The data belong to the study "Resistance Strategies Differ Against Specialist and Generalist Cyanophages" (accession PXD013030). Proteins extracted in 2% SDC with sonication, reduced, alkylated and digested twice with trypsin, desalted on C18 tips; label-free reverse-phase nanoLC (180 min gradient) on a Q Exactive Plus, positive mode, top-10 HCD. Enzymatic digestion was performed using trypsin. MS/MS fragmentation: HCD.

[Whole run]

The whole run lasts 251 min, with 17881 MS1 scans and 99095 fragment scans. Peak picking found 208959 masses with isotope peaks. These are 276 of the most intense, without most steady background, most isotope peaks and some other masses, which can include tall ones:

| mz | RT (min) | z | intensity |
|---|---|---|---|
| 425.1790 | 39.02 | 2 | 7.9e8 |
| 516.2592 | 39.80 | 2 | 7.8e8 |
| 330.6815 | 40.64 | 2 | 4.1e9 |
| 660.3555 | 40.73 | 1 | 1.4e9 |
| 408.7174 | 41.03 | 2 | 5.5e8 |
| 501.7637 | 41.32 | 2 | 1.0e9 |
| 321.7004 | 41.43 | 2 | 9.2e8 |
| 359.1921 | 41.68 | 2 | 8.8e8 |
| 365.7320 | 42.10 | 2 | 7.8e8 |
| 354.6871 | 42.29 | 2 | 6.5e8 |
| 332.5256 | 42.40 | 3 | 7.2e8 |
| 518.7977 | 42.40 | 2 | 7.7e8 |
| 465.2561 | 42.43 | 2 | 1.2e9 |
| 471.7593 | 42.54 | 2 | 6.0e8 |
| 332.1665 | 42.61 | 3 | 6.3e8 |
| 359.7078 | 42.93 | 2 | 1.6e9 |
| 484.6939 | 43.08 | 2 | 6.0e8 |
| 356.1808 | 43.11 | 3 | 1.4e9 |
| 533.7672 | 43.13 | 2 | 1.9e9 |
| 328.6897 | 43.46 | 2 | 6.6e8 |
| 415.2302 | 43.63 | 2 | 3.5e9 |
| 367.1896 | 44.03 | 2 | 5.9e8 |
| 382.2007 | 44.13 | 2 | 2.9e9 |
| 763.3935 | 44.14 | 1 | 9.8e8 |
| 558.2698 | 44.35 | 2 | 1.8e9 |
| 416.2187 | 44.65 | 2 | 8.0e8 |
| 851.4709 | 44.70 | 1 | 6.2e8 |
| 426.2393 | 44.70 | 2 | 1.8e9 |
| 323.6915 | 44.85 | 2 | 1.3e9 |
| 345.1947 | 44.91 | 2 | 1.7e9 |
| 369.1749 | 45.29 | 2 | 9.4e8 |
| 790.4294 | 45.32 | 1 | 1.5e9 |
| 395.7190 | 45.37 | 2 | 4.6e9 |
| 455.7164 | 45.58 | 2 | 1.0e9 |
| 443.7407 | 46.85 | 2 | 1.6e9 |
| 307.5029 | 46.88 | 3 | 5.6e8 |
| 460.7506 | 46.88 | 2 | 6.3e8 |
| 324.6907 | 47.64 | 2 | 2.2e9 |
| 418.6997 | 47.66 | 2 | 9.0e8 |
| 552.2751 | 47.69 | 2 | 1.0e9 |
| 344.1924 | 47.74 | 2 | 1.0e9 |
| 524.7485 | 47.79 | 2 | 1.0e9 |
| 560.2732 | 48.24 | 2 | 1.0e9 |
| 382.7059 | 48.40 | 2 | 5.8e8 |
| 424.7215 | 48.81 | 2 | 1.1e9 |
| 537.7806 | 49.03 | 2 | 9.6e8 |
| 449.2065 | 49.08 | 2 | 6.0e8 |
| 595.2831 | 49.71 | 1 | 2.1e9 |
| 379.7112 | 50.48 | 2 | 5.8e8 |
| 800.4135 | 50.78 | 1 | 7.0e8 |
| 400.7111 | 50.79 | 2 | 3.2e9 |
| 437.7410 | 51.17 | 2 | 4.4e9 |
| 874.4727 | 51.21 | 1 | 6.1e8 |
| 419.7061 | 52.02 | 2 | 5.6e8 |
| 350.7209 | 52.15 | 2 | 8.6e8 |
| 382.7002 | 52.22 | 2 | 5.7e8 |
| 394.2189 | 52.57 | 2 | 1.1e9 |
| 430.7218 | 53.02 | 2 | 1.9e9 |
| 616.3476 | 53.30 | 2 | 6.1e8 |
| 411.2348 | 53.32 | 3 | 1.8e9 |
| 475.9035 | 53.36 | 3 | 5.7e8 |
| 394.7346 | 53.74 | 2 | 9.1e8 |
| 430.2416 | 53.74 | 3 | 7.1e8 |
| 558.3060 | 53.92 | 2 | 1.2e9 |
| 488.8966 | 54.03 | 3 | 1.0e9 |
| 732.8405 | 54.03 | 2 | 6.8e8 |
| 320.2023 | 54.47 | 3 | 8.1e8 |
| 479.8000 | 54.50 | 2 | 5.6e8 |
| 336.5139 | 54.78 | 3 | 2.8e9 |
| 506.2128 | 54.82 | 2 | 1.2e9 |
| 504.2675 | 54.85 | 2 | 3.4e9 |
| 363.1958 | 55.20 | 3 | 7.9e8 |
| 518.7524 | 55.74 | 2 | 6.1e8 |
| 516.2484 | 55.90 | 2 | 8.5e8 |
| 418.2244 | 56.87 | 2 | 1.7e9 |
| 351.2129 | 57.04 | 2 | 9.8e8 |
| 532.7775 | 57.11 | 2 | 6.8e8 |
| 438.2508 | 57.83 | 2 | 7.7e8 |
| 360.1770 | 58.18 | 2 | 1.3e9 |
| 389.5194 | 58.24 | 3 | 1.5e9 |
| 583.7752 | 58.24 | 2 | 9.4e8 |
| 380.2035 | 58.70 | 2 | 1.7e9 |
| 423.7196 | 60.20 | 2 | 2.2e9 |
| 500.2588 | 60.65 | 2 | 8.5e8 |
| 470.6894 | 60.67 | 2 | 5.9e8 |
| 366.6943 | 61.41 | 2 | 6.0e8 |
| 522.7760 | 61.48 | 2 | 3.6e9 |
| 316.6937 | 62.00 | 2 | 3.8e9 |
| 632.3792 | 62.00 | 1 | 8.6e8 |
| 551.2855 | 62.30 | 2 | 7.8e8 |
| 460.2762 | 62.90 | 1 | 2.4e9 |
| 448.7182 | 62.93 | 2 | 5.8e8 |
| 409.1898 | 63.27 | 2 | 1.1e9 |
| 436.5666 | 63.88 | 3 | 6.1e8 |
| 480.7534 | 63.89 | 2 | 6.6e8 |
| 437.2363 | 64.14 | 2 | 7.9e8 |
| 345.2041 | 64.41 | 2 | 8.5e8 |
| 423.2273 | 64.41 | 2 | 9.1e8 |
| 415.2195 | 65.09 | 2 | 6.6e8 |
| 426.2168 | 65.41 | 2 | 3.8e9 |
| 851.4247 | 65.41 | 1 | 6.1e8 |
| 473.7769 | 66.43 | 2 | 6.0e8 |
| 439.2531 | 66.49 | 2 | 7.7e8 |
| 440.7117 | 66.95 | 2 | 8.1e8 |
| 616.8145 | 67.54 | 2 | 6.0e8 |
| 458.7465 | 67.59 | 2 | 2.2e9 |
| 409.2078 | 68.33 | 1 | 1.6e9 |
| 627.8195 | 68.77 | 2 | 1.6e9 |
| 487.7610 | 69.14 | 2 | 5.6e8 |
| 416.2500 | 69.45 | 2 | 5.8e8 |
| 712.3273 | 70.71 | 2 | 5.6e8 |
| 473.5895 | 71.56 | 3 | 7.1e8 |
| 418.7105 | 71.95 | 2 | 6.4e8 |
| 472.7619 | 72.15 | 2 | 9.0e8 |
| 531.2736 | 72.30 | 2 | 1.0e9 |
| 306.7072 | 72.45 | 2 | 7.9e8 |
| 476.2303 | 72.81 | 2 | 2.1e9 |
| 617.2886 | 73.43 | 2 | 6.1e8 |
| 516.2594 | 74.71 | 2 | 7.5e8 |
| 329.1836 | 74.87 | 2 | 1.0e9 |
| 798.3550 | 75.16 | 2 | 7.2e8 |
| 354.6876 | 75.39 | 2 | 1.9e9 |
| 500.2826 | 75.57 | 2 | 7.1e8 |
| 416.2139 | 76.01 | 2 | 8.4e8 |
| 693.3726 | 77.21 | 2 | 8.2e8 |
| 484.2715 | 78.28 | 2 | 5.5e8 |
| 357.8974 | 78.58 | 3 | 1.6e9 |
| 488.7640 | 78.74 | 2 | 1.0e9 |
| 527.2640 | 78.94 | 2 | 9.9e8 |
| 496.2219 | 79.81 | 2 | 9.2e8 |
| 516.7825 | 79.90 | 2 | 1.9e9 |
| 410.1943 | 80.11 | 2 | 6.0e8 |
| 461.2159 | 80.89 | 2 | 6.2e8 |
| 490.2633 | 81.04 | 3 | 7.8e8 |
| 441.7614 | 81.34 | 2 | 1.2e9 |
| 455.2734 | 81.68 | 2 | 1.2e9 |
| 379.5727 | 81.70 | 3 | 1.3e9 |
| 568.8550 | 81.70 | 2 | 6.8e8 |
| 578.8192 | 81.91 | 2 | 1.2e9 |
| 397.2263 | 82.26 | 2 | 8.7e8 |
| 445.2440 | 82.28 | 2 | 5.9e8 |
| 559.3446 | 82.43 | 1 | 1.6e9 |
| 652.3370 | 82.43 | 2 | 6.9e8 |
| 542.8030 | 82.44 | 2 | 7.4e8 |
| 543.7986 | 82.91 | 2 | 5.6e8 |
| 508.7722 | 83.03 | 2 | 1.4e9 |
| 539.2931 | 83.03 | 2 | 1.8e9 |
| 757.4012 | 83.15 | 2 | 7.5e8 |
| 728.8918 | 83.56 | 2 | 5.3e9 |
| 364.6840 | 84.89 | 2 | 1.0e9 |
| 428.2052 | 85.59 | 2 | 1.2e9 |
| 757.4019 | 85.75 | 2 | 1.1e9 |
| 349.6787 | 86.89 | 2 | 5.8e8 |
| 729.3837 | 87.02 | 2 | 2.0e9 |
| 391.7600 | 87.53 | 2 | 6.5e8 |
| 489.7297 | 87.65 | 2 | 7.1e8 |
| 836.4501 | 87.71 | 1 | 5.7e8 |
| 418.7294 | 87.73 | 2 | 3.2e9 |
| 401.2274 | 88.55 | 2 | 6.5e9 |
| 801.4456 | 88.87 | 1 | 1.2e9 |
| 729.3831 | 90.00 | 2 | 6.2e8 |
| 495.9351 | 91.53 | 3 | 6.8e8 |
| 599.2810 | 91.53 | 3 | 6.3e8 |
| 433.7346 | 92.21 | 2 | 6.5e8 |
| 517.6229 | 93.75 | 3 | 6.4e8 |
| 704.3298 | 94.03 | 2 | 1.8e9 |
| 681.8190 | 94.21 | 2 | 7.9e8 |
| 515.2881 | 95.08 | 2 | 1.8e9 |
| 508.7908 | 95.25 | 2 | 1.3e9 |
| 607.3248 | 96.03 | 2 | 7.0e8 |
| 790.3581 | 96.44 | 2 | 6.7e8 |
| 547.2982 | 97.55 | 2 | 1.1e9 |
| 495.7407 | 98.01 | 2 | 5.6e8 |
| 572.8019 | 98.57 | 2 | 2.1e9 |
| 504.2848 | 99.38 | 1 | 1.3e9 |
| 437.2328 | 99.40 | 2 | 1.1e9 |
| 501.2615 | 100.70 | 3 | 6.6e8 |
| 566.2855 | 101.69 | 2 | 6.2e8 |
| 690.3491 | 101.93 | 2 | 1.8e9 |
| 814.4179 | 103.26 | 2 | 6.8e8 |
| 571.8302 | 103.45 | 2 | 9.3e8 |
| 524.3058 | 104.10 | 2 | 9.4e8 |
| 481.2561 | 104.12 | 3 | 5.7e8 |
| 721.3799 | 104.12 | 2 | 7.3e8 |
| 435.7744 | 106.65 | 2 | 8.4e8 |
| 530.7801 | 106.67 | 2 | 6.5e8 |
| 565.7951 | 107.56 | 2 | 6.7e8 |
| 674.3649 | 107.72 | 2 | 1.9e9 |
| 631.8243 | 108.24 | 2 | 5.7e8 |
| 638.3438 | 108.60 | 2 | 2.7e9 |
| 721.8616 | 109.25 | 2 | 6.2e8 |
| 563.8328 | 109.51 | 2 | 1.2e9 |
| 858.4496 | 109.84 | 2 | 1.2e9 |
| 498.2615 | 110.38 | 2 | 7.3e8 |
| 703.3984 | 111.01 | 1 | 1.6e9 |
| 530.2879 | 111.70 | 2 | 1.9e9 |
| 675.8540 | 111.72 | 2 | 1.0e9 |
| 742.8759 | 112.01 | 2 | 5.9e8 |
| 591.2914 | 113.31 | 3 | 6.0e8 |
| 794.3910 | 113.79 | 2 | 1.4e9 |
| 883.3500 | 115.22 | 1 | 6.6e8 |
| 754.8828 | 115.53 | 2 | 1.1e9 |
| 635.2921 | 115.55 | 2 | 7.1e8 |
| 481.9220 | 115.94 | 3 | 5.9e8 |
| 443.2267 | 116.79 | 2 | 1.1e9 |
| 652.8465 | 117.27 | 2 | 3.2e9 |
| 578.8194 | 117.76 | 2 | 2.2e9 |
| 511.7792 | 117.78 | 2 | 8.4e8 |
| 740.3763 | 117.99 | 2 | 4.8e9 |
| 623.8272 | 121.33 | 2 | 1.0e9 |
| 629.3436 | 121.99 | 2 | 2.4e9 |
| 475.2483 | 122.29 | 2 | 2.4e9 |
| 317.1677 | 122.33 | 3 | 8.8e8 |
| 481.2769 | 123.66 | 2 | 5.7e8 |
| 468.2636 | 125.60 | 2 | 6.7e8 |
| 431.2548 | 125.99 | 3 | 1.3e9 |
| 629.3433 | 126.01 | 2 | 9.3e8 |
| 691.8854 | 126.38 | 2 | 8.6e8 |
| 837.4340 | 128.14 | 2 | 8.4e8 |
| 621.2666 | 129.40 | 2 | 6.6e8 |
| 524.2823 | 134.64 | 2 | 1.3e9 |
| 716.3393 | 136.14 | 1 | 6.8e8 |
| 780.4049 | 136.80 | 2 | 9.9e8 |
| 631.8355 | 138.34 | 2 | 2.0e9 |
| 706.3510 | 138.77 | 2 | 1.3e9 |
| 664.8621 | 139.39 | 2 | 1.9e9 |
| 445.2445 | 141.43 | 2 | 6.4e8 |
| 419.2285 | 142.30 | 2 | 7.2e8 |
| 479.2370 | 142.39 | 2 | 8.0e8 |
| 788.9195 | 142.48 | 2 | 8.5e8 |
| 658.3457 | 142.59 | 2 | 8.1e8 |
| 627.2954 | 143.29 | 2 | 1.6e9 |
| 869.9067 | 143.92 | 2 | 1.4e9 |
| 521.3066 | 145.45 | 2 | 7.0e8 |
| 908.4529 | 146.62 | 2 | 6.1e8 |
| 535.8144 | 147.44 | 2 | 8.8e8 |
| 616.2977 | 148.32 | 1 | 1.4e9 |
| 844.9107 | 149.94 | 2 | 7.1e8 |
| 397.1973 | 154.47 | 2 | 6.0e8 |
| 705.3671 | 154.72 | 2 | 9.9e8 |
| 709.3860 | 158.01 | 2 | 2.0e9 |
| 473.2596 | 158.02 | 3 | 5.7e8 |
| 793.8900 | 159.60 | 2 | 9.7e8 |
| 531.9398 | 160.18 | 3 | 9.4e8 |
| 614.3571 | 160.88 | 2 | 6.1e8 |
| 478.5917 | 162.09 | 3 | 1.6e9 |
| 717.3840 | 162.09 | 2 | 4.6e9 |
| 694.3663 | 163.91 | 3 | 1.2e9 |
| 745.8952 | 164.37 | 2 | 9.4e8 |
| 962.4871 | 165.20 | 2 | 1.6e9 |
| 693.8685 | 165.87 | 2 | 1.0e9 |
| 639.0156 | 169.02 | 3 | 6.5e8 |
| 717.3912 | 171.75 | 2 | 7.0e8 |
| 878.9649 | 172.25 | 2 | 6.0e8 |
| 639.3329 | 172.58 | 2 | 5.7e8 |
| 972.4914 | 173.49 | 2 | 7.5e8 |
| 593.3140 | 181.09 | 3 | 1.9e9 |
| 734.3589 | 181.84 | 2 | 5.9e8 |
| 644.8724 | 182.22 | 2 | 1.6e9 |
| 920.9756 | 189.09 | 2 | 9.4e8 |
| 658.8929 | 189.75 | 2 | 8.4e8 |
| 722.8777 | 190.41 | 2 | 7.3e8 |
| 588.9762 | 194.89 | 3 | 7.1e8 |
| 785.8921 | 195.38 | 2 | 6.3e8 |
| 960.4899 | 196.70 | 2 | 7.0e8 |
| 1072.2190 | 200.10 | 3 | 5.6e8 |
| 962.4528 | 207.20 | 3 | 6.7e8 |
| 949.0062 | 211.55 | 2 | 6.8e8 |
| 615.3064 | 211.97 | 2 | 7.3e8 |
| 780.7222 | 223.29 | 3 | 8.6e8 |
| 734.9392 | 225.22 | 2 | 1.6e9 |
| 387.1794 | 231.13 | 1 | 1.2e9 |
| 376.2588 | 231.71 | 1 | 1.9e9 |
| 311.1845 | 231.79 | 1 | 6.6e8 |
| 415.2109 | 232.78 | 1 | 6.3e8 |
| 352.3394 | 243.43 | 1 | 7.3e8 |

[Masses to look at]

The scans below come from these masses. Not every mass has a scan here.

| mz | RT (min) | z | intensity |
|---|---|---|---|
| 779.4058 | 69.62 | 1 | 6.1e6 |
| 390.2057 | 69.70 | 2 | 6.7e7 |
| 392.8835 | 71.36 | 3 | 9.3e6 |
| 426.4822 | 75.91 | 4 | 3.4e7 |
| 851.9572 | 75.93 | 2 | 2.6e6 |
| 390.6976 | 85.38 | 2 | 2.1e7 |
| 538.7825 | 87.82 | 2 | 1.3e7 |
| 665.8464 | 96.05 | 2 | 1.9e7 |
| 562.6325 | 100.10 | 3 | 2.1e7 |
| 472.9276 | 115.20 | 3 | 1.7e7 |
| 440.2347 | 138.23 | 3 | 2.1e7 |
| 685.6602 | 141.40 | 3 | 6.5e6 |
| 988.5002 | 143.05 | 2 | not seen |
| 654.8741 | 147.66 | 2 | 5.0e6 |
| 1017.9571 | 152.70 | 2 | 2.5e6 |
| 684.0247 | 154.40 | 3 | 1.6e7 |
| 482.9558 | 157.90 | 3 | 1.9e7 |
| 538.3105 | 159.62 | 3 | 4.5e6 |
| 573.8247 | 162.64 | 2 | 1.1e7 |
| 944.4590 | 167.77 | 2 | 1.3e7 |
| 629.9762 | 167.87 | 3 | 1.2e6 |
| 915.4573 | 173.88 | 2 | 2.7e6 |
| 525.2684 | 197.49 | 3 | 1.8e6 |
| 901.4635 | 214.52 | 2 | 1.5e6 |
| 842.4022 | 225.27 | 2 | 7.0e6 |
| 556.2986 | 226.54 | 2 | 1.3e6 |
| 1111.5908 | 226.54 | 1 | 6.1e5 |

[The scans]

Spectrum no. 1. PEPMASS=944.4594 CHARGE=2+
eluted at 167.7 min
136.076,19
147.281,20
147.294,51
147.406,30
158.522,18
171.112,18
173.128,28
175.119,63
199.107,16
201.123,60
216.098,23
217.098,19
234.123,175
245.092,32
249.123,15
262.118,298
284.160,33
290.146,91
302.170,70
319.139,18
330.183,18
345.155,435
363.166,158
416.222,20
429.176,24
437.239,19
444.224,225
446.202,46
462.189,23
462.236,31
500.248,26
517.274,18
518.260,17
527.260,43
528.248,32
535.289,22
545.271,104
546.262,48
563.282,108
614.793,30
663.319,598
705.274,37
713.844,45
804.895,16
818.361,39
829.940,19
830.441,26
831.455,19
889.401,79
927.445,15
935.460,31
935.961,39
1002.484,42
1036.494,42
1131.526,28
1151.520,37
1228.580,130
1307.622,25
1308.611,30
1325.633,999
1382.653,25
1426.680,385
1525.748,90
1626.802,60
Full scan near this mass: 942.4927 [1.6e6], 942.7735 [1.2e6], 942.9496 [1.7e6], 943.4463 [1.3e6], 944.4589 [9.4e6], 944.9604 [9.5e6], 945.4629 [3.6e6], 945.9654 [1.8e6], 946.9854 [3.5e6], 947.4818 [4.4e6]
Matched peaks:
175.12	y1 +R
290.15	y2 +D
462.19	y4 +GD
705.27	y6 +NE
818.36	y7 +L
889.40	y8 +A
1002.48	y9 +I
1131.53	y10 +E
1228.58	y11 +P
614.79	y11(2+)
1325.63	y12 +P
663.32	y12(2+)
1426.68	y13 +T
713.84	y13(2+)
1525.75	y14 +V
1626.80	y15 +T
262.12	b2 +NF
363.17	b3 +T
462.24	b4 +V
563.28	b5 +T
1307.62	y12-H2O
1308.61	y12-NH3
804.90	y15-H2O(2+)
245.09	b2-NH3
345.16	b3-H2O
444.22	b4-H2O
545.27	b5-H2O
234.12	a2
535.29	a5
935.46	prec-H2O(2+)
171.11	TP-CO internal
173.13	TV-CO internal
199.11	TP internal
201.12	TV internal
249.12	FT internal
284.16	TVT-H2O internal
302.17	TVT internal
437.24	PPEI internal
935.96	prec-H2O(2+) iso1
Best hit: NFTVTPPEIALNEGDDR, very high, 99%

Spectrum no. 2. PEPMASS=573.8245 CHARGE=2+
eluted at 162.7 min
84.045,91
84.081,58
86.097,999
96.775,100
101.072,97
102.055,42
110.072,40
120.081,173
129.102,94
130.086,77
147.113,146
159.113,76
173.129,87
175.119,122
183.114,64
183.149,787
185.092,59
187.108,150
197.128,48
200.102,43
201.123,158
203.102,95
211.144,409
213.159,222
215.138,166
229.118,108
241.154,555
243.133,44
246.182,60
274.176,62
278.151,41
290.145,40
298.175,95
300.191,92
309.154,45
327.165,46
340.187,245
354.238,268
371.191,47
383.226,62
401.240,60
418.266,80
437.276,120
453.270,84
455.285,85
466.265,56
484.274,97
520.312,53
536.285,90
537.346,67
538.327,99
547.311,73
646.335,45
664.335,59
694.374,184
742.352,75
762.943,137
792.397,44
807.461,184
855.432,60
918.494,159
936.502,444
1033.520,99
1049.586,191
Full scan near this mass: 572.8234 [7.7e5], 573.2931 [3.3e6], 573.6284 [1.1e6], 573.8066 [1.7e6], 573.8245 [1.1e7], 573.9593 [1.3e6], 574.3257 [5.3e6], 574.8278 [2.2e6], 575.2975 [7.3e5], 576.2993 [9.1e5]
Matched peaks:
147.11	y1 +K
246.18	y2 +V
418.27	y4 +TA
547.31	y5 +E
694.37	y6 +F
807.46	y7 +L
936.50	y8 +E
1049.59	y9 +L
211.14	b2 +PL
340.19	b3 +E
453.27	b4 +L
129.10	y1-H2O
130.09	y1-NH3
300.19	y3-NH3
401.24	y4-NH3
918.49	y8-H2O
183.15	a2
215.14	LE-CO internal
243.13	LE internal
84.05	imm. E-H2O
84.08	imm. K-NH3
86.10	imm. L/I
102.06	imm. E
120.08	imm. F
Best hit: PLELFETAVK, very high, 99%

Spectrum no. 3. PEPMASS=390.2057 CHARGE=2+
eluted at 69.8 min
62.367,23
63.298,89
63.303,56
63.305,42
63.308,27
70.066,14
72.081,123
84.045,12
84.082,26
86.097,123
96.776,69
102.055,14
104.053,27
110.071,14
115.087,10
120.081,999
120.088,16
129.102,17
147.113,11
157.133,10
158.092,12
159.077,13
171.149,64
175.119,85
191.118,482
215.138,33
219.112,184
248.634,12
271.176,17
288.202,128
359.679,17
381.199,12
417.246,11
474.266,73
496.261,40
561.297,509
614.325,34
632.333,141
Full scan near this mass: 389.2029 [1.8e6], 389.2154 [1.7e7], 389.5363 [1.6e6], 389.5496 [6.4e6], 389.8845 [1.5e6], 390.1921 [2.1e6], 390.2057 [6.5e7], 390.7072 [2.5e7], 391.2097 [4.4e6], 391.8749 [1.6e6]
Matched peaks:
175.12	y1 +R
288.20	y2 +L
417.25	y3 +E
474.27	y4 +G
561.30	y5 +S
632.33	y6 +A
219.11	b2 +FA
158.09	y1-NH3
271.18	y2-NH3
614.33	y6-H2O
191.12	a2
381.20	prec-H2O(2+)
159.08	AS internal
84.05	imm. E-H2O
86.10	imm. L/I
102.06	imm. E
120.08	imm. F
Best hit: FASGELR, very high, 99%

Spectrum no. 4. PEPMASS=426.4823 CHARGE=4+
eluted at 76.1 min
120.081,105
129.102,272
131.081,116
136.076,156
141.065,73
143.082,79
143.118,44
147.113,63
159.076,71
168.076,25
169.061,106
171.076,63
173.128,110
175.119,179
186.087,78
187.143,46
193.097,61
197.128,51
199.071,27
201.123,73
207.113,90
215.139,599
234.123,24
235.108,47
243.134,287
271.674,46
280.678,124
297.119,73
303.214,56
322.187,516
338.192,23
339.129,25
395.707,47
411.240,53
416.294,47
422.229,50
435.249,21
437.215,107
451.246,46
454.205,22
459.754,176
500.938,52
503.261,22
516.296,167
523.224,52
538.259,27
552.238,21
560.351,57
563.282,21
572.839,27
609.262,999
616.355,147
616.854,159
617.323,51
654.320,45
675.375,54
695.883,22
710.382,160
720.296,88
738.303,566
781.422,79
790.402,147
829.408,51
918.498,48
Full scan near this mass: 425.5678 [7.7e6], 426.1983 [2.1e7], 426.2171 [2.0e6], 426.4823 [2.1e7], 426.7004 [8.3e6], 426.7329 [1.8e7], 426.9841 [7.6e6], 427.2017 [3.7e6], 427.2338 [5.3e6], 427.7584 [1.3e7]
Matched peaks:
175.12	y1 +R
303.21	y2 +K
416.29	y3 +I
560.35	y5 +GS
280.68	y5(2+)
675.38	y6 +D
338.19	y6(2+)
790.40	y7 +D
395.71	y7(2+)
918.50	y8 +K
459.75	y8(2+)
516.30	y9(2+) +I
572.84	y10(2+) +L
616.36	y11(2+) +S
411.24	y11(3+)
186.09	b2 +QG
271.67	y5-H2O(2+)
451.25	y8-NH3(2+)
168.08	b2-H2O
169.06	b2-NH3
297.12	b3-NH3
454.21	b5-H2O
654.32	b7-H2O
563.28	b11-H2O(2+)
422.23	prec-NH3(4+)
616.85	y11(2+) iso1
Best hit: QGQSASLIKDDGSIKR, very high, 99%

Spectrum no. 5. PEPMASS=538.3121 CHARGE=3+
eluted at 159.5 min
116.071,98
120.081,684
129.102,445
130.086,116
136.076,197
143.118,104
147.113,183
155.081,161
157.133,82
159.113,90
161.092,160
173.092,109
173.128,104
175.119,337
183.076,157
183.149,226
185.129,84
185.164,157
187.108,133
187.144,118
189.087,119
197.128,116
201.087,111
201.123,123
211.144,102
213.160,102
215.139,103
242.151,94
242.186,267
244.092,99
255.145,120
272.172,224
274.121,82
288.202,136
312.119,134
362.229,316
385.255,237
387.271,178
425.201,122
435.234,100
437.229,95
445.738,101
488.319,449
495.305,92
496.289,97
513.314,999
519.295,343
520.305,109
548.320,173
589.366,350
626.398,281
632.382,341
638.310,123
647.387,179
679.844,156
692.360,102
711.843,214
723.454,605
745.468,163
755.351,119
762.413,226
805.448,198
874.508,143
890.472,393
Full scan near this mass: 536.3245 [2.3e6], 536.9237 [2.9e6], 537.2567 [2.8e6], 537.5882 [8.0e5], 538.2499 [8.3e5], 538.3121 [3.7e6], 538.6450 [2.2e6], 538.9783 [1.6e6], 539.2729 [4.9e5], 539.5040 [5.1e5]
Matched peaks:
175.12	y1 +R
272.17	y2 +P
385.26	y3 +L
513.31	y4 +Q
626.40	y5 +L
723.45	y6 +P
362.23	y6(2+)
435.23	b4
548.32	b5 +L
647.39	b6 +V
762.41	b7 +D
890.47	b8 +Q
445.74	b8(2+)
255.15	y2-NH3
495.31	y4-H2O
496.29	y4-NH3
437.23	b8-NH3(2+)
Best hit: SPLHLVDQPLQLPR, very high, 99%

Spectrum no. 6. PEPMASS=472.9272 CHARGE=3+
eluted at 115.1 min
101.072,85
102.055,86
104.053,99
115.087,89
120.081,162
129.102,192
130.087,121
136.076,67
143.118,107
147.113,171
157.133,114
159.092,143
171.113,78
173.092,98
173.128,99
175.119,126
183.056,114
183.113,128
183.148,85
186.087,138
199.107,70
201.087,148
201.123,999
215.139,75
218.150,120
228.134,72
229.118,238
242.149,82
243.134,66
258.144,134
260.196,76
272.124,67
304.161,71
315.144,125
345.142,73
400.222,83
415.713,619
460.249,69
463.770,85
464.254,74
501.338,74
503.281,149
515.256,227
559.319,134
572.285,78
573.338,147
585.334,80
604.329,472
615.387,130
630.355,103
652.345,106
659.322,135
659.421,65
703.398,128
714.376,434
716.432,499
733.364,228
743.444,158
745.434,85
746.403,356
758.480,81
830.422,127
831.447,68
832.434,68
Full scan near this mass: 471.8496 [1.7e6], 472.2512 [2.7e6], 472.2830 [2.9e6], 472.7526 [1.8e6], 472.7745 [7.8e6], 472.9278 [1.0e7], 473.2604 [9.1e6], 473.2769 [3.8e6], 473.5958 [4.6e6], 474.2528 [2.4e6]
Matched peaks:
147.11	y1 +K
260.20	y2 +L
503.28	y4 +DQ
604.33	y5 +T
703.40	y6 +V
832.43	y7 +E
652.35	y11(2+)
229.12	b2 +LD
585.33	b5 +RVT
714.38	b6 +E
129.10	y1-H2O
130.09	y1-NH3
201.12	a2
345.14	TDQ internal
101.07	imm. Q
102.06	imm. E
Best hit: LDRVTEVTDQLK, very high, 99%

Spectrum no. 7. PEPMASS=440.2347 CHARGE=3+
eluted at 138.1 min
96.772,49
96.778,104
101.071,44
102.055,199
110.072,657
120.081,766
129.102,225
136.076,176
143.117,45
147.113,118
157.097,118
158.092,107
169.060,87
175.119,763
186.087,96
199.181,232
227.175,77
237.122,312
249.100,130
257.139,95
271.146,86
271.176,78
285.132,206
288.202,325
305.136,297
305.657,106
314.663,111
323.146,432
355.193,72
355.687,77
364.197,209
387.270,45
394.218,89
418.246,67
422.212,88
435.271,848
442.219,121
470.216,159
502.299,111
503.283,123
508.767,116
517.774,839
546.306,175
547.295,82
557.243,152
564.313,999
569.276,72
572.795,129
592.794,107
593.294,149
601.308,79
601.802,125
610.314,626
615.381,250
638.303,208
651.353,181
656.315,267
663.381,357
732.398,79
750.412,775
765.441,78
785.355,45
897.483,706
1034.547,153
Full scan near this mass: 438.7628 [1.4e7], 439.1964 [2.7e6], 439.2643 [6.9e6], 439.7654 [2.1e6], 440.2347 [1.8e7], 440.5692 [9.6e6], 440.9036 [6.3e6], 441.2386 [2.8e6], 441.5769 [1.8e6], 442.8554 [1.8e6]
Matched peaks:
175.12	y1 +R
288.20	y2 +I
435.27	y3 +F
564.31	y4 +E
663.38	y5 +V
750.41	y6 +S
897.48	y7 +F
1034.55	y8 +H
517.77	y8(2+)
610.31	y10(2+) +GQ
157.10	b2 +VG
422.21	b4 +QH
569.28	b5 +F
656.32	b6 +S
572.80	b10(2+)
158.09	y1-NH3
271.18	y2-NH3
418.25	y3-NH3
546.31	y4-H2O
732.40	y6-H2O
508.77	y8-H2O(2+)
601.31	y10-H2O(2+)
601.80	y10-NH3(2+)
638.30	b6-H2O
129.10	a2
394.22	a4
186.09	GQ internal
257.14	HF-CO internal
285.13	HF internal
323.15	GQH internal
470.22	GQHF internal
101.07	imm. Q
102.06	imm. E
110.07	imm. H
120.08	imm. F
Best hit: VGQHFSVEFIR, very high, 99%

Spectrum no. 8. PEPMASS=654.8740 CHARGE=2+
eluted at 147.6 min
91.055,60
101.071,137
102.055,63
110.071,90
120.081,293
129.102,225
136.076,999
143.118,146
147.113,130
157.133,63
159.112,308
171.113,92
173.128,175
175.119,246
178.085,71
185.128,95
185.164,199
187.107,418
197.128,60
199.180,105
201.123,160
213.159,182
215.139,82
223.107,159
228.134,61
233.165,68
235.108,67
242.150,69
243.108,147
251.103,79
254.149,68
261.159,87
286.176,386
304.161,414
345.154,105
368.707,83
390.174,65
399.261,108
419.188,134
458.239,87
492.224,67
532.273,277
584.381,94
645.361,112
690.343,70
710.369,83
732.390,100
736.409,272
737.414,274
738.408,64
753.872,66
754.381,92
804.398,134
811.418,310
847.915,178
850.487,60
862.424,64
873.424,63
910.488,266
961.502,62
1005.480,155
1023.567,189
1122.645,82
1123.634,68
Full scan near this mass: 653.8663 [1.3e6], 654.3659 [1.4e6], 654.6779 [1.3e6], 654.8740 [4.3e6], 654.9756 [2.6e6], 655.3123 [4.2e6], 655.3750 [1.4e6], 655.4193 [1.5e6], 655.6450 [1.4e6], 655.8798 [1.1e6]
Matched peaks:
147.11	y1 +K
710.37	y6
811.42	y7 +T
910.49	y8 +V
1023.57	y9 +L
1122.65	y10 +V
187.11	b2 +SV
286.18	b3 +V
399.26	b4 +L
129.10	y1-H2O
159.11	a2
102.06	imm. E
136.08	imm. Y
Best hit: SVVLVTETGYLK, very high, 99%

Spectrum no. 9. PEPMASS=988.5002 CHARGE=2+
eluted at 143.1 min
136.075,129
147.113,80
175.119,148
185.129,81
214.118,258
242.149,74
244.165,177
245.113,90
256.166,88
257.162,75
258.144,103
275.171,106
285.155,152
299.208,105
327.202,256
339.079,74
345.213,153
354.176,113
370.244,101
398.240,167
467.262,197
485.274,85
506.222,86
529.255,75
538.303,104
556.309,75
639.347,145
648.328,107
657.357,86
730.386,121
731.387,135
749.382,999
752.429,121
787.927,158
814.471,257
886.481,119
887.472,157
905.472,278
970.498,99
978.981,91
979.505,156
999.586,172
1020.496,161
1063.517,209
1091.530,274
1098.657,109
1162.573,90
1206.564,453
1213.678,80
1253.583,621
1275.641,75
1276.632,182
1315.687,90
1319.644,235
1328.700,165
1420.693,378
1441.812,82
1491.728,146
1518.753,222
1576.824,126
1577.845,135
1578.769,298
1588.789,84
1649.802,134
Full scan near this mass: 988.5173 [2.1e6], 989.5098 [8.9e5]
Matched peaks:
147.11	y1 +K
244.17	y2 +P
345.21	y3 +T
749.38	y7
905.47	y9 +GV
1020.50	y10 +D
1091.53	y11 +A
1206.56	y12 +D
1319.64	y13 +I
1420.69	y14 +T
1491.73	y15 +A
1578.77	y16 +S
1649.80	y17 +A
214.12	b3 +AAA
327.20	b4 +L
398.24	b5 +A
485.27	b6 +S
556.31	b7 +A
657.36	b8 +T
467.26	b6-H2O
538.30	b7-H2O
639.35	b8-H2O
752.43	b9-H2O
299.21	a4
370.24	a5
979.51	prec-H2O(2+)
185.13	AL internal
256.17	AAL internal
506.22	PSGYT internal
136.08	imm. Y
Best hit: AAALASATIDADGVPSGYTPK, very high, 99%

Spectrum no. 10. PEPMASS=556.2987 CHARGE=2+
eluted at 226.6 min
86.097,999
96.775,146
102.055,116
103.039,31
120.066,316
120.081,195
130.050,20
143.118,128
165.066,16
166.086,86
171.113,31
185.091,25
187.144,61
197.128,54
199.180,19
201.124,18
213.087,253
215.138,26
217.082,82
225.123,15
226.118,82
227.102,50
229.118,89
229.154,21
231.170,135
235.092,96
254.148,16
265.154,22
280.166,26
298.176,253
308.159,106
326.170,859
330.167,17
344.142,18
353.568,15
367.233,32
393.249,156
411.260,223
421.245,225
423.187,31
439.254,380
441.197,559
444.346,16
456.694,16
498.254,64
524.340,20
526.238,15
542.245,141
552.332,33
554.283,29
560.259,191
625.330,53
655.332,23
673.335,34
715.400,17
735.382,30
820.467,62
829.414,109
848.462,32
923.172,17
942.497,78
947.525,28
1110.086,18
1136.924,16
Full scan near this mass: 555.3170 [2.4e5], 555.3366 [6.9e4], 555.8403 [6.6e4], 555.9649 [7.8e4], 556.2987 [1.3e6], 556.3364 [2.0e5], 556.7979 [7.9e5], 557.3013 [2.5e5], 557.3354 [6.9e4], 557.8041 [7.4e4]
Matched peaks:
120.07	y1 +T
235.09	y2 +D
560.26	y5 +PDL
673.34	y6 +I
225.12	b2 +(-17.03)-QL
326.17	b3 +T
439.25	b4 +L
552.33	b5 +I
102.06	y1-H2O
217.08	y2-H2O
330.17	y3-H2O
542.25	y5-H2O
655.33	y6-H2O
308.16	b3-H2O
421.25	b4-H2O
197.13	a2
298.18	a3
411.26	a4
524.34	a5
185.09	PD-CO internal
187.14	LT-CO internal
201.12	DL-CO internal
213.09	PD internal
215.14	LT internal
229.12	DL internal
344.14	DLD internal
441.20	PDLD internal
86.10	imm. L/I
Best hit: (-17.03)-QLTLIPDLDT, very high, 99%

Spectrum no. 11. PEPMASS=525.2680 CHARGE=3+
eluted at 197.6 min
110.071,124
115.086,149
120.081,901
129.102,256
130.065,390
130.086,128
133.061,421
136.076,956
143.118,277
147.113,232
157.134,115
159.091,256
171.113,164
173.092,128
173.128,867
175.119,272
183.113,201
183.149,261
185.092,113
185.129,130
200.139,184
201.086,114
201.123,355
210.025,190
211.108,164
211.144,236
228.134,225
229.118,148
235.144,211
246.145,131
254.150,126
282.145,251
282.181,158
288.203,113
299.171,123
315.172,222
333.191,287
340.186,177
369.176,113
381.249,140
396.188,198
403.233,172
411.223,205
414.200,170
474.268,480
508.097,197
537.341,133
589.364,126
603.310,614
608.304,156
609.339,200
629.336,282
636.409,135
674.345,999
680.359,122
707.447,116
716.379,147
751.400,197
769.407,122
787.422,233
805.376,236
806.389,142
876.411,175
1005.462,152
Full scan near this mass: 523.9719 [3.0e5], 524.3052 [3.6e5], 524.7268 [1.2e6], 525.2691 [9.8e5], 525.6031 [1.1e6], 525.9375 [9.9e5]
Matched peaks:
403.23	y3 +VRE
474.27	y4 +A
603.31	y5 +E
674.35	y6 +A
805.38	y7 +M
876.41	y8 +A
1005.46	y9 +E
608.30	y11(2+) +PL
201.12	b2 +SL
769.41	b8
183.11	b2-H2O
680.36	b7-H2O
751.40	b8-H2O
173.13	a2
340.19	PLE internal
411.22	PLEA internal
Best hit: SLGTPLEAMAEAVRE, very high, 99%

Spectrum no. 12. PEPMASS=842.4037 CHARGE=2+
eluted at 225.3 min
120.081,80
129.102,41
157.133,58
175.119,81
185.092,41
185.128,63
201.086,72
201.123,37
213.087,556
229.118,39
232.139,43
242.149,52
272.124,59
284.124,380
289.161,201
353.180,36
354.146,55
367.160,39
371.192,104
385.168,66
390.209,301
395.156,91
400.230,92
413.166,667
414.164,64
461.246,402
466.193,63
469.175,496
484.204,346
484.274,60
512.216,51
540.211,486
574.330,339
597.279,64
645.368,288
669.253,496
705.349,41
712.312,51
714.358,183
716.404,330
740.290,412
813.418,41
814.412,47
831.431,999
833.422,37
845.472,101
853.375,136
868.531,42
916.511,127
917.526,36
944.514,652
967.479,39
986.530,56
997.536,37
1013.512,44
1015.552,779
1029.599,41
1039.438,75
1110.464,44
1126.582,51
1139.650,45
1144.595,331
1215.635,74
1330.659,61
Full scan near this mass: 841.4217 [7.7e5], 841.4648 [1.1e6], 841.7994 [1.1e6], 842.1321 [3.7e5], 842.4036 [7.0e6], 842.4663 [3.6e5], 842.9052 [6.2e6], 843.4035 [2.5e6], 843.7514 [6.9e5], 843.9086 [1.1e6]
Matched peaks:
175.12	y1 +R
232.14	y2 +G
289.16	y3 +G
390.21	y4 +T
461.25	y5 +A
574.33	y6 +L
645.37	y7 +A
716.40	y8 +A
831.43	y9 +D
944.51	y10 +I
1015.55	y11 +A
1144.60	y12 +E
1215.64	y13 +A
1330.66	y14 +D
714.36	y15(2+) +P
354.15	b3 +C(+39.99)LP
469.18	b4 +D
540.21	b5 +A
669.25	b6 +E
740.29	b7 +A
853.38	b8 +I
1039.44	b10 +DA
813.42	y9-H2O
997.54	y11-H2O
1126.58	y12-H2O
705.35	y15-H2O(2+)
512.22	a5
157.13	AI-CO internal
185.09	PD-CO internal
185.13	AI internal
201.09	AE internal
201.12	ID-CO internal
213.09	PD internal
229.12	ID internal
272.12	AEA internal
284.12	PDA internal
371.19	AIDA internal
413.17	PDAE internal
484.20	PDAEA internal
Best hit: C(+39.99)LPDAEAIDAALATGGR, moderate, 75%; or other, very low, 25%

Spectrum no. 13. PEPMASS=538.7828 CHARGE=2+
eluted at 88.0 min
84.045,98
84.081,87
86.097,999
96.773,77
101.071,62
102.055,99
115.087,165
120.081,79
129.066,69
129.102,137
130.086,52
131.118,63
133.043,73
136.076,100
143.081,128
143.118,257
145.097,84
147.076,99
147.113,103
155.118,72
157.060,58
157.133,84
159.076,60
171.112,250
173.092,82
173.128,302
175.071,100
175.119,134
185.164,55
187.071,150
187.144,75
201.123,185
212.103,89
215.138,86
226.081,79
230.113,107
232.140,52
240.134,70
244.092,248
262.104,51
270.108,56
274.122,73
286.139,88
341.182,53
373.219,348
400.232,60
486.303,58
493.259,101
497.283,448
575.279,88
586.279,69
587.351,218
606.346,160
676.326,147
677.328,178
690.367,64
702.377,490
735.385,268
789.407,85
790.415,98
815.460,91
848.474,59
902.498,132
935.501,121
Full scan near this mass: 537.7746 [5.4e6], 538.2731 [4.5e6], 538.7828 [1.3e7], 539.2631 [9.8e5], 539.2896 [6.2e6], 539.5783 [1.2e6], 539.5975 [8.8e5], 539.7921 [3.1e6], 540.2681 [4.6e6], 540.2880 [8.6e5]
Matched peaks:
175.12	y1 +R
373.22	y3 +PT
486.30	y4 +I
587.35	y5 +T
702.38	y6 +D
815.46	y7 +I
902.50	y8 +S
175.07	b2 +SS
262.10	b3 +S
157.06	b2-H2O
244.09	b3-H2O
147.08	a2
86.10	imm. L/I
Best hit: SSSIDTIPTR, very high, 99%

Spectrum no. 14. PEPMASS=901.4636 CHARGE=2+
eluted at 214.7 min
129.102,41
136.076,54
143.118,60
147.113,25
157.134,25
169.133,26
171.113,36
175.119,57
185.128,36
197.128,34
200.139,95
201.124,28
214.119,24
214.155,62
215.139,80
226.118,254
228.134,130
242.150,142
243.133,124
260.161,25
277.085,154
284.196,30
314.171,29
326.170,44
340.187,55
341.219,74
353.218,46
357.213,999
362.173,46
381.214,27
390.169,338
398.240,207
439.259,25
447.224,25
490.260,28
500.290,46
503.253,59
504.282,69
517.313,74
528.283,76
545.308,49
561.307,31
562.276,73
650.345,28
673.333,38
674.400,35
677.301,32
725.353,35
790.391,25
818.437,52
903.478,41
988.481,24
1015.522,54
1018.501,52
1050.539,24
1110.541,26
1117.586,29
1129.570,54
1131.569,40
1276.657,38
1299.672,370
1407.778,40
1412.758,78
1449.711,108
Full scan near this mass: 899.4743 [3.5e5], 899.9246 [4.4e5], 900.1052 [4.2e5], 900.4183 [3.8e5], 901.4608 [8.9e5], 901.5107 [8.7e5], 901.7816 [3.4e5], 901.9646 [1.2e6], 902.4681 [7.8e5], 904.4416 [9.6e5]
Matched peaks:
175.12	y1 +R
562.28	y5
677.30	y6 +D
790.39	y7 +L
903.48	y8 +L
1018.50	y9 +D
1299.67	y12 +PAI
650.35	y12(2+)
1412.76	y13 +L
277.09	b2 +M(+15.99)E
390.17	b3 +I
503.25	b4 +L
326.17	b3-CH4SO
362.17	a3
Best hit: M(+15.99)EILPAIDLLDGAC(+57.02)VR, very high, 99%

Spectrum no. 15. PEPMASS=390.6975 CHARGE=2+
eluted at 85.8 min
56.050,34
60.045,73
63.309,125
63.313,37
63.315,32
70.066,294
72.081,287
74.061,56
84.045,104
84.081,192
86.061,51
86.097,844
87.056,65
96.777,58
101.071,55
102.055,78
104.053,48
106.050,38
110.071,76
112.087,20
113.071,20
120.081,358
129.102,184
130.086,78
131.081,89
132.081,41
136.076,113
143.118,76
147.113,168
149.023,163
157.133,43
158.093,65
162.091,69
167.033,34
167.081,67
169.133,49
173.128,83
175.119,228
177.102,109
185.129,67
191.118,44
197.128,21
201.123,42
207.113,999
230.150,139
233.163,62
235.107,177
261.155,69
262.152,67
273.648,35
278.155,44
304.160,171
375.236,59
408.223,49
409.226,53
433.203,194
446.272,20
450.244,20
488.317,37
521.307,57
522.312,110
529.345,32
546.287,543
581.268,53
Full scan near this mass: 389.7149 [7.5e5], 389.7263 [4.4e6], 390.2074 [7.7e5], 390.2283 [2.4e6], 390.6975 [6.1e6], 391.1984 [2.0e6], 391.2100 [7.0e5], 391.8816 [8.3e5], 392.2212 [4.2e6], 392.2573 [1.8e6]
Matched peaks: nothing assigned
Best hit: none found

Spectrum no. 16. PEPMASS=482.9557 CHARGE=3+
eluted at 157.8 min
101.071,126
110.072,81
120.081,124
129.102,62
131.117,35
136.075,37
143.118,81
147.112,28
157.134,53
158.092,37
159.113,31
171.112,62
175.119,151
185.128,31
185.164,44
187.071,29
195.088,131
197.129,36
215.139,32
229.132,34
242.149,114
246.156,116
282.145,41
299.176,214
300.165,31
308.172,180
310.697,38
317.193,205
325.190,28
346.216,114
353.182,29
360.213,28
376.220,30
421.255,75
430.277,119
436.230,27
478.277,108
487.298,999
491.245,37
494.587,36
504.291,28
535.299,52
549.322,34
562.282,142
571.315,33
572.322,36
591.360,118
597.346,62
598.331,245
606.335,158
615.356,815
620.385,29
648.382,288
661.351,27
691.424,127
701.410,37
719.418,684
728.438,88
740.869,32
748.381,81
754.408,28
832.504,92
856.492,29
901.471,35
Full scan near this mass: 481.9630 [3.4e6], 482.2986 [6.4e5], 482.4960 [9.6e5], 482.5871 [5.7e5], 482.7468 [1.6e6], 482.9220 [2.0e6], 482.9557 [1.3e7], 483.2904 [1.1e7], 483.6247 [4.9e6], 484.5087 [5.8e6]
Matched peaks:
175.12	y1 +R
246.16	y2 +A
317.19	y3 +A
430.28	y4 +L
487.30	y5 +G
615.36	y6 +Q
728.44	y7 +I
856.49	y9 +GA
195.09	b2 +GH
308.17	b3 +I
421.26	b4 +I
478.28	b5 +G
591.36	b6 +I
648.38	b7 +G
719.42	b8 +A
360.21	b8(2+)
832.50	b9 +I
158.09	y1-NH3
229.13	y2-NH3
300.17	y3-NH3
598.33	y6-NH3
701.41	b8-H2O
620.39	a7
691.42	a8
143.12	IG-CO internal
157.13	AI-CO internal
171.11	IG internal
185.13	AI internal
242.15	IQ internal
101.07	imm. Q
110.07	imm. H
Best hit: GHIIGIGAIQGLAAR, very high, 99%

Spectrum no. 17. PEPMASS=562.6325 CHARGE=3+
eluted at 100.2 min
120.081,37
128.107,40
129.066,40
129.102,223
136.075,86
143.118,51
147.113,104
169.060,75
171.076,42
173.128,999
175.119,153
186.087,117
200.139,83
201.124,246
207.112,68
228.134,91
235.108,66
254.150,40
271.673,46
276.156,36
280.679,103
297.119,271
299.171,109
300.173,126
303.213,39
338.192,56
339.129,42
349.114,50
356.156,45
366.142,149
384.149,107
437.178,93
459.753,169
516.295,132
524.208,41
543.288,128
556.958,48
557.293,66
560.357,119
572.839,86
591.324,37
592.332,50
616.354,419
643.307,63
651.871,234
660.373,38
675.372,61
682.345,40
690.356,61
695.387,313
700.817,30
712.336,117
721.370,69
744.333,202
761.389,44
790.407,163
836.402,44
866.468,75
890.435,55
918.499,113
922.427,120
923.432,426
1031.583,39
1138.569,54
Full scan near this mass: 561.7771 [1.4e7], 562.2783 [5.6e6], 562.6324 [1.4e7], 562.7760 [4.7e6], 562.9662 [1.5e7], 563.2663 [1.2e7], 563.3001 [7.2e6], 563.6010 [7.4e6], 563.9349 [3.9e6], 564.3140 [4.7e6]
Against scan 4, the neutral mass is about 17.02 Da lighter. Shared peaks include that scan's y6, y6(2+), y7, y8, y8(2+), y9(2+), y10(2+) and y11(2+). Shifted by that mass: that scan's b2 to 169.06.
Matched peaks:
175.12	y1 +R
303.21	y2 +K
280.68	y5(2+) +GSI
675.37	y6 +D
338.19	y6(2+)
790.41	y7 +D
918.50	y8 +K
459.75	y8(2+)
1031.58	y9 +I
516.30	y9(2+)
572.84	y10(2+) +L
616.35	y11(2+) +S
651.87	y12(2+) +A
695.39	y13(2+) +S
169.06	b2 +(-17.03)-QG
297.12	b3 +Q
384.15	b4 +S
200.14	y3-NH3(2+)
271.67	y5-H2O(2+)
366.14	b4-H2O
437.18	b5-H2O
524.21	b6-H2O
356.16	a4
556.96	prec-NH3(3+)
173.13	SL-CO internal
186.09	GQ internal
201.12	SL internal
557.29	prec-NH3(3+) iso1
Best hit: (-17.03)-QGQSASLIKDDGSIKR, very high, 99%

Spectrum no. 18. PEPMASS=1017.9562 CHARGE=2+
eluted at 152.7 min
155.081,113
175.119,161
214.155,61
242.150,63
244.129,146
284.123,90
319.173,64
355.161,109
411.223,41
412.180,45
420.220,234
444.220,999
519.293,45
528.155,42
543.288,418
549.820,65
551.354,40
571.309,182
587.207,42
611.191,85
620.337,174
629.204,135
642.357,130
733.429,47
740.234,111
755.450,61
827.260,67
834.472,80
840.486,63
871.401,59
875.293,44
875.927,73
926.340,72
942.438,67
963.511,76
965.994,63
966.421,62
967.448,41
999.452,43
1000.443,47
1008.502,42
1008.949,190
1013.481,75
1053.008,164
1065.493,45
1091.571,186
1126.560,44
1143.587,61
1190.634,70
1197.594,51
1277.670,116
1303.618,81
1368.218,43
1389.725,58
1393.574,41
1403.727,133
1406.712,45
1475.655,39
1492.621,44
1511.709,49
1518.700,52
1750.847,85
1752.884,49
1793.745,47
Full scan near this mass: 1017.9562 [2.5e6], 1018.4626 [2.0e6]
Matched peaks:
175.12	y1 +R
444.22	y4 +PGD
543.29	y5 +V
642.36	y6 +V
1143.59	y10
1303.62	y11 +C(+57.02)
1518.70	y13 +SQ
1793.75	y15 +C(+57.02)D
242.15	b2 +QL
1492.62	b12
1126.56	y10-NH3
587.21	b5-NH3
875.29	b7-NH3
214.16	a2
1008.95	prec-H2O(2+)
Best hit: QLC(+57.02)DSQC(+57.02)C(+57.02)DLLVVPGDR, very high, 99%

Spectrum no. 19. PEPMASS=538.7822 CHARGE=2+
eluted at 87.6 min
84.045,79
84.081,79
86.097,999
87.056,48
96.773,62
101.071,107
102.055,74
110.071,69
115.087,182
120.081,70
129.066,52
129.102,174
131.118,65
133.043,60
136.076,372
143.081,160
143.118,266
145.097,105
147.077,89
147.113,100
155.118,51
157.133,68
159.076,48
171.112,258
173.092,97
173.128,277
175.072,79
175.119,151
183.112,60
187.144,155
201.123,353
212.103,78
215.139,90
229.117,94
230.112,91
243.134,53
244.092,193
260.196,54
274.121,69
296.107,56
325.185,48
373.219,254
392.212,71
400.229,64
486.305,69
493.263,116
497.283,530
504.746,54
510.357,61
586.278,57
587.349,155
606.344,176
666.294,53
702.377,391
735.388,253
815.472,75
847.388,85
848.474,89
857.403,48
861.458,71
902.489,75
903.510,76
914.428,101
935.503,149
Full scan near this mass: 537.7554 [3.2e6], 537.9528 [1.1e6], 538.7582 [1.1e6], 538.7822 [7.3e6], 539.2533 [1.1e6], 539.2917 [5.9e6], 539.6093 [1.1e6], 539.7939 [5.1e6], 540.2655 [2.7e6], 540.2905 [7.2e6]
The same precursor as scan 13 and at about the same time. Recurring here: scan 13's b2, y1, y3, y4, y5, y6, y7 and y8.
Matched peaks:
175.12	y1 +R
373.22	y3 +PT
486.31	y4 +I
587.35	y5 +T
702.38	y6 +D
815.47	y7 +I
902.49	y8 +S
175.07	b2 +SS
244.09	b3-H2O
147.08	a2
86.10	imm. L/I
Best hit: SSSIDTIPTR, very high, 99%

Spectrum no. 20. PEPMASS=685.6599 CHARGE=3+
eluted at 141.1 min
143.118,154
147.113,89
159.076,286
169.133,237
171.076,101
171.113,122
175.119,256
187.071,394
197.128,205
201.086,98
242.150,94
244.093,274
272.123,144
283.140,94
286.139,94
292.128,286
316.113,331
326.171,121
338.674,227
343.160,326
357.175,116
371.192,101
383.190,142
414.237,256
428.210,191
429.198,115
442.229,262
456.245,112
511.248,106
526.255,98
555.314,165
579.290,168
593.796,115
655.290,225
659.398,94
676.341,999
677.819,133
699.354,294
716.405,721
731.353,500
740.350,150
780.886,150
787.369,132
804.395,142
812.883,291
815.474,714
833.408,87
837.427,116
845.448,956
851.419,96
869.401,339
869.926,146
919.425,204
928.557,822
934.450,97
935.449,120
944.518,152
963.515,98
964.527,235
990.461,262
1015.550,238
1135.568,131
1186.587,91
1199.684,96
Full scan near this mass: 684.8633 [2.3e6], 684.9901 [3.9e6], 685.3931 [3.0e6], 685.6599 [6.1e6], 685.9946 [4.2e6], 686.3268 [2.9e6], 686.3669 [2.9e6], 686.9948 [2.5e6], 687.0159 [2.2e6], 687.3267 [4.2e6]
Matched peaks:
175.12	y1 +R
579.29	y5
676.34	y6 +P
338.67	y6(2+)
804.40	y7 +Q
919.43	y8 +D
990.46	y9 +A
1186.59	y11 +PV
593.80	y11(2+)
740.35	b7
787.37	y7-NH3
283.14	QPG internal
286.14	VAD internal
326.17	PVE internal
383.19	PVAD internal
429.20	VEEA internal
511.25	PVADQ internal
655.29	PVEEAE internal
Best hit: VDPVEEAEPVADQPGAFER, high, 90%

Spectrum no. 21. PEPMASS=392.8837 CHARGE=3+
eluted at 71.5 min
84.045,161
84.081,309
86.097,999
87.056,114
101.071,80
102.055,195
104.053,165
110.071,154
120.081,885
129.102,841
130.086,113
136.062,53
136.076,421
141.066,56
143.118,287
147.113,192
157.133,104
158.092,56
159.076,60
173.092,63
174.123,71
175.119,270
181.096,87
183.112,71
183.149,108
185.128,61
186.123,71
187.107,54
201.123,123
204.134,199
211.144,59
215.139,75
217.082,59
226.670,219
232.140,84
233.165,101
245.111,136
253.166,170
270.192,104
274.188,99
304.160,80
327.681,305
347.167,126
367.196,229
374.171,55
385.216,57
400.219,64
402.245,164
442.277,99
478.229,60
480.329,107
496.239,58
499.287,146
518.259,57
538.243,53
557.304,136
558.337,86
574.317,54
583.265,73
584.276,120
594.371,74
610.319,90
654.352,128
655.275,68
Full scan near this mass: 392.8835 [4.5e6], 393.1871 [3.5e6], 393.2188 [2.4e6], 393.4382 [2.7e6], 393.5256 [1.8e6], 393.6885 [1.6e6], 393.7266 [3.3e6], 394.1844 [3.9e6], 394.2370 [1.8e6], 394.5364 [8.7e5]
Matched peaks:
147.11	y1 +K
204.13	y2 +G
367.20	y3 +Y
496.24	y4 +E
583.27	y5 +S
270.19	b2 +LR
480.33	b4 +PL
594.37	b5 +N
129.10	y1-H2O
130.09	y1-NH3
186.12	y2-H2O
187.11	y2-NH3
478.23	y4-H2O
253.17	b2-NH3
175.12	b3-H2O(2+)
84.05	imm. E-H2O
84.08	imm. K-NH3
86.10	imm. L/I
87.06	imm. N
102.06	imm. E
136.08	imm. Y
Best hit: LRPLNSEYGK, very high, 99%

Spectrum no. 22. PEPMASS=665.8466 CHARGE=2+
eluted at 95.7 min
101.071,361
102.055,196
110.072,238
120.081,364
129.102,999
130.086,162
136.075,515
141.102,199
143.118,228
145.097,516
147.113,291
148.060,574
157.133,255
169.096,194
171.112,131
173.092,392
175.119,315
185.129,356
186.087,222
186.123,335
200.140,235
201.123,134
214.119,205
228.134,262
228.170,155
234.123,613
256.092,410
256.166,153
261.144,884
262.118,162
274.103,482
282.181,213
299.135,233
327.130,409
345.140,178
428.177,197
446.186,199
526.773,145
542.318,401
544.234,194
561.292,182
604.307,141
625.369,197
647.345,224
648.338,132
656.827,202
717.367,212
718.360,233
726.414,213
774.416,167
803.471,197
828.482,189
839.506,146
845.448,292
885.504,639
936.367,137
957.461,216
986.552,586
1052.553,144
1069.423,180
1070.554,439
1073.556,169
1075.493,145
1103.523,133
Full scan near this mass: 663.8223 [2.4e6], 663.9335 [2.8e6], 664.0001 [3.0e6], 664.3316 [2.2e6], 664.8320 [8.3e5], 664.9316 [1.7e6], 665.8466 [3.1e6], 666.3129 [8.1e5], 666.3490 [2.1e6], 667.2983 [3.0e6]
Matched peaks:
148.06	y1 +E
261.14	y2 +L
542.32	y5 +PAI
828.48	y8 +GTK
885.50	y9 +G
986.55	y10 +T
274.10	b3 +GDT
345.14	b4 +A
446.19	b5 +T
957.46	b11
1070.55	b12 +I
256.09	b3-H2O
327.13	b4-H2O
428.18	b5-H2O
526.77	b12-H2O(2+)
282.18	PAI internal
102.06	imm. E
Best hit: GDTATGGTKPAILE, very high, 99%

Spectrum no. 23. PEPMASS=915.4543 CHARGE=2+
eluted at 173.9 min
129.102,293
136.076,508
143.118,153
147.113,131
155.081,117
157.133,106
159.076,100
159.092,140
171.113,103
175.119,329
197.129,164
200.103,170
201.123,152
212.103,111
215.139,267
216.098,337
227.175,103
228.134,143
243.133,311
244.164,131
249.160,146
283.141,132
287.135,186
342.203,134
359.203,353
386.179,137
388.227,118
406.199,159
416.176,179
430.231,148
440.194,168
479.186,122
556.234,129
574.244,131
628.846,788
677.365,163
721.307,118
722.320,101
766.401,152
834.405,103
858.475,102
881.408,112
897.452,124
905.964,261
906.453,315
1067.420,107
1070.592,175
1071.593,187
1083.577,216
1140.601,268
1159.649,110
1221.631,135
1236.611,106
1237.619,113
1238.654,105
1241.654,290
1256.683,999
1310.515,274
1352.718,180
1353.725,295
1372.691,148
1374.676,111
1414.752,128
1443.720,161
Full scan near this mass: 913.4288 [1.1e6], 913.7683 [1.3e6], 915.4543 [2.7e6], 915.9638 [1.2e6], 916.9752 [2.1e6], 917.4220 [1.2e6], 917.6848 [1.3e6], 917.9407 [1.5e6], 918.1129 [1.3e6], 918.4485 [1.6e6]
Matched peaks:
175.12	y1 +R
359.20	y3 +PS
1083.58	y10
1140.60	y11 +G
1241.65	y12 +T
1372.69	y13 +M
1443.72	y14 +A
200.10	b2 +QA
386.18	b3 +W
440.19	b4-NH3
287.14	TQG internal
159.09	imm. W
Best hit: QAWAMTGPITQGLDPSR isolated at M+1, very high, 99%

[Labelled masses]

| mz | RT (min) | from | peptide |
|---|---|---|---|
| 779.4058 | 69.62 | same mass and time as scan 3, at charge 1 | FASGELR |
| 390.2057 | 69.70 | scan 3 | FASGELR |
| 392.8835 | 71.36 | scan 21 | LRPLNSEYGK |
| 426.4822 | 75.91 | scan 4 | QGQSASLIKDDGSIKR |
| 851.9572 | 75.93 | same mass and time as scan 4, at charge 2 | QGQSASLIKDDGSIKR |
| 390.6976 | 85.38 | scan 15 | unknown |
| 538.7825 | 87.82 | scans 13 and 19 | SSSIDTIPTR |
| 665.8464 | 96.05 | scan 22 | GDTATGGTKPAILE |
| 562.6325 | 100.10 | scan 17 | (-17.03)-QGQSASLIKDDGSIKR |
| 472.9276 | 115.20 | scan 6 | LDRVTEVTDQLK |
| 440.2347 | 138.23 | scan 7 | VGQHFSVEFIR |
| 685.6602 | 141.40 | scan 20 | VDPVEEAEPVADQPGAFER |
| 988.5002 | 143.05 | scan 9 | AAALASATIDADGVPSGYTPK |
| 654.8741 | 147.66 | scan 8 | SVVLVTETGYLK |
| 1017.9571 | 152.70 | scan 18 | QLC(+57.02)DSQC(+57.02)C(+57.02)DLLVVPGDR |
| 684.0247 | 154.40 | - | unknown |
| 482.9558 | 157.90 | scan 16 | GHIIGIGAIQGLAAR |
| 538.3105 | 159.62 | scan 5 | SPLHLVDQPLQLPR |
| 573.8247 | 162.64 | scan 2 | PLELFETAVK |
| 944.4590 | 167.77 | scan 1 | NFTVTPPEIALNEGDDR |
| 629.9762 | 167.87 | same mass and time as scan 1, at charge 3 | NFTVTPPEIALNEGDDR |
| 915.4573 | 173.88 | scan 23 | QAWAMTGPITQGLDPSR isolated at M+1 |
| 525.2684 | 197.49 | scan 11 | SLGTPLEAMAEAVRE |
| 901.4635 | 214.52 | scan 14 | M(+15.99)EILPAIDLLDGAC(+57.02)VR |
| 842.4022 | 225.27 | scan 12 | C(+39.99)LPDAEAIDAALATGGR (uncertain) |
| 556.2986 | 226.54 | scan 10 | (-17.03)-QLTLIPDLDT |
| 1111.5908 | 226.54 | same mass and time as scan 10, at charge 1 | (-17.03)-QLTLIPDLDT |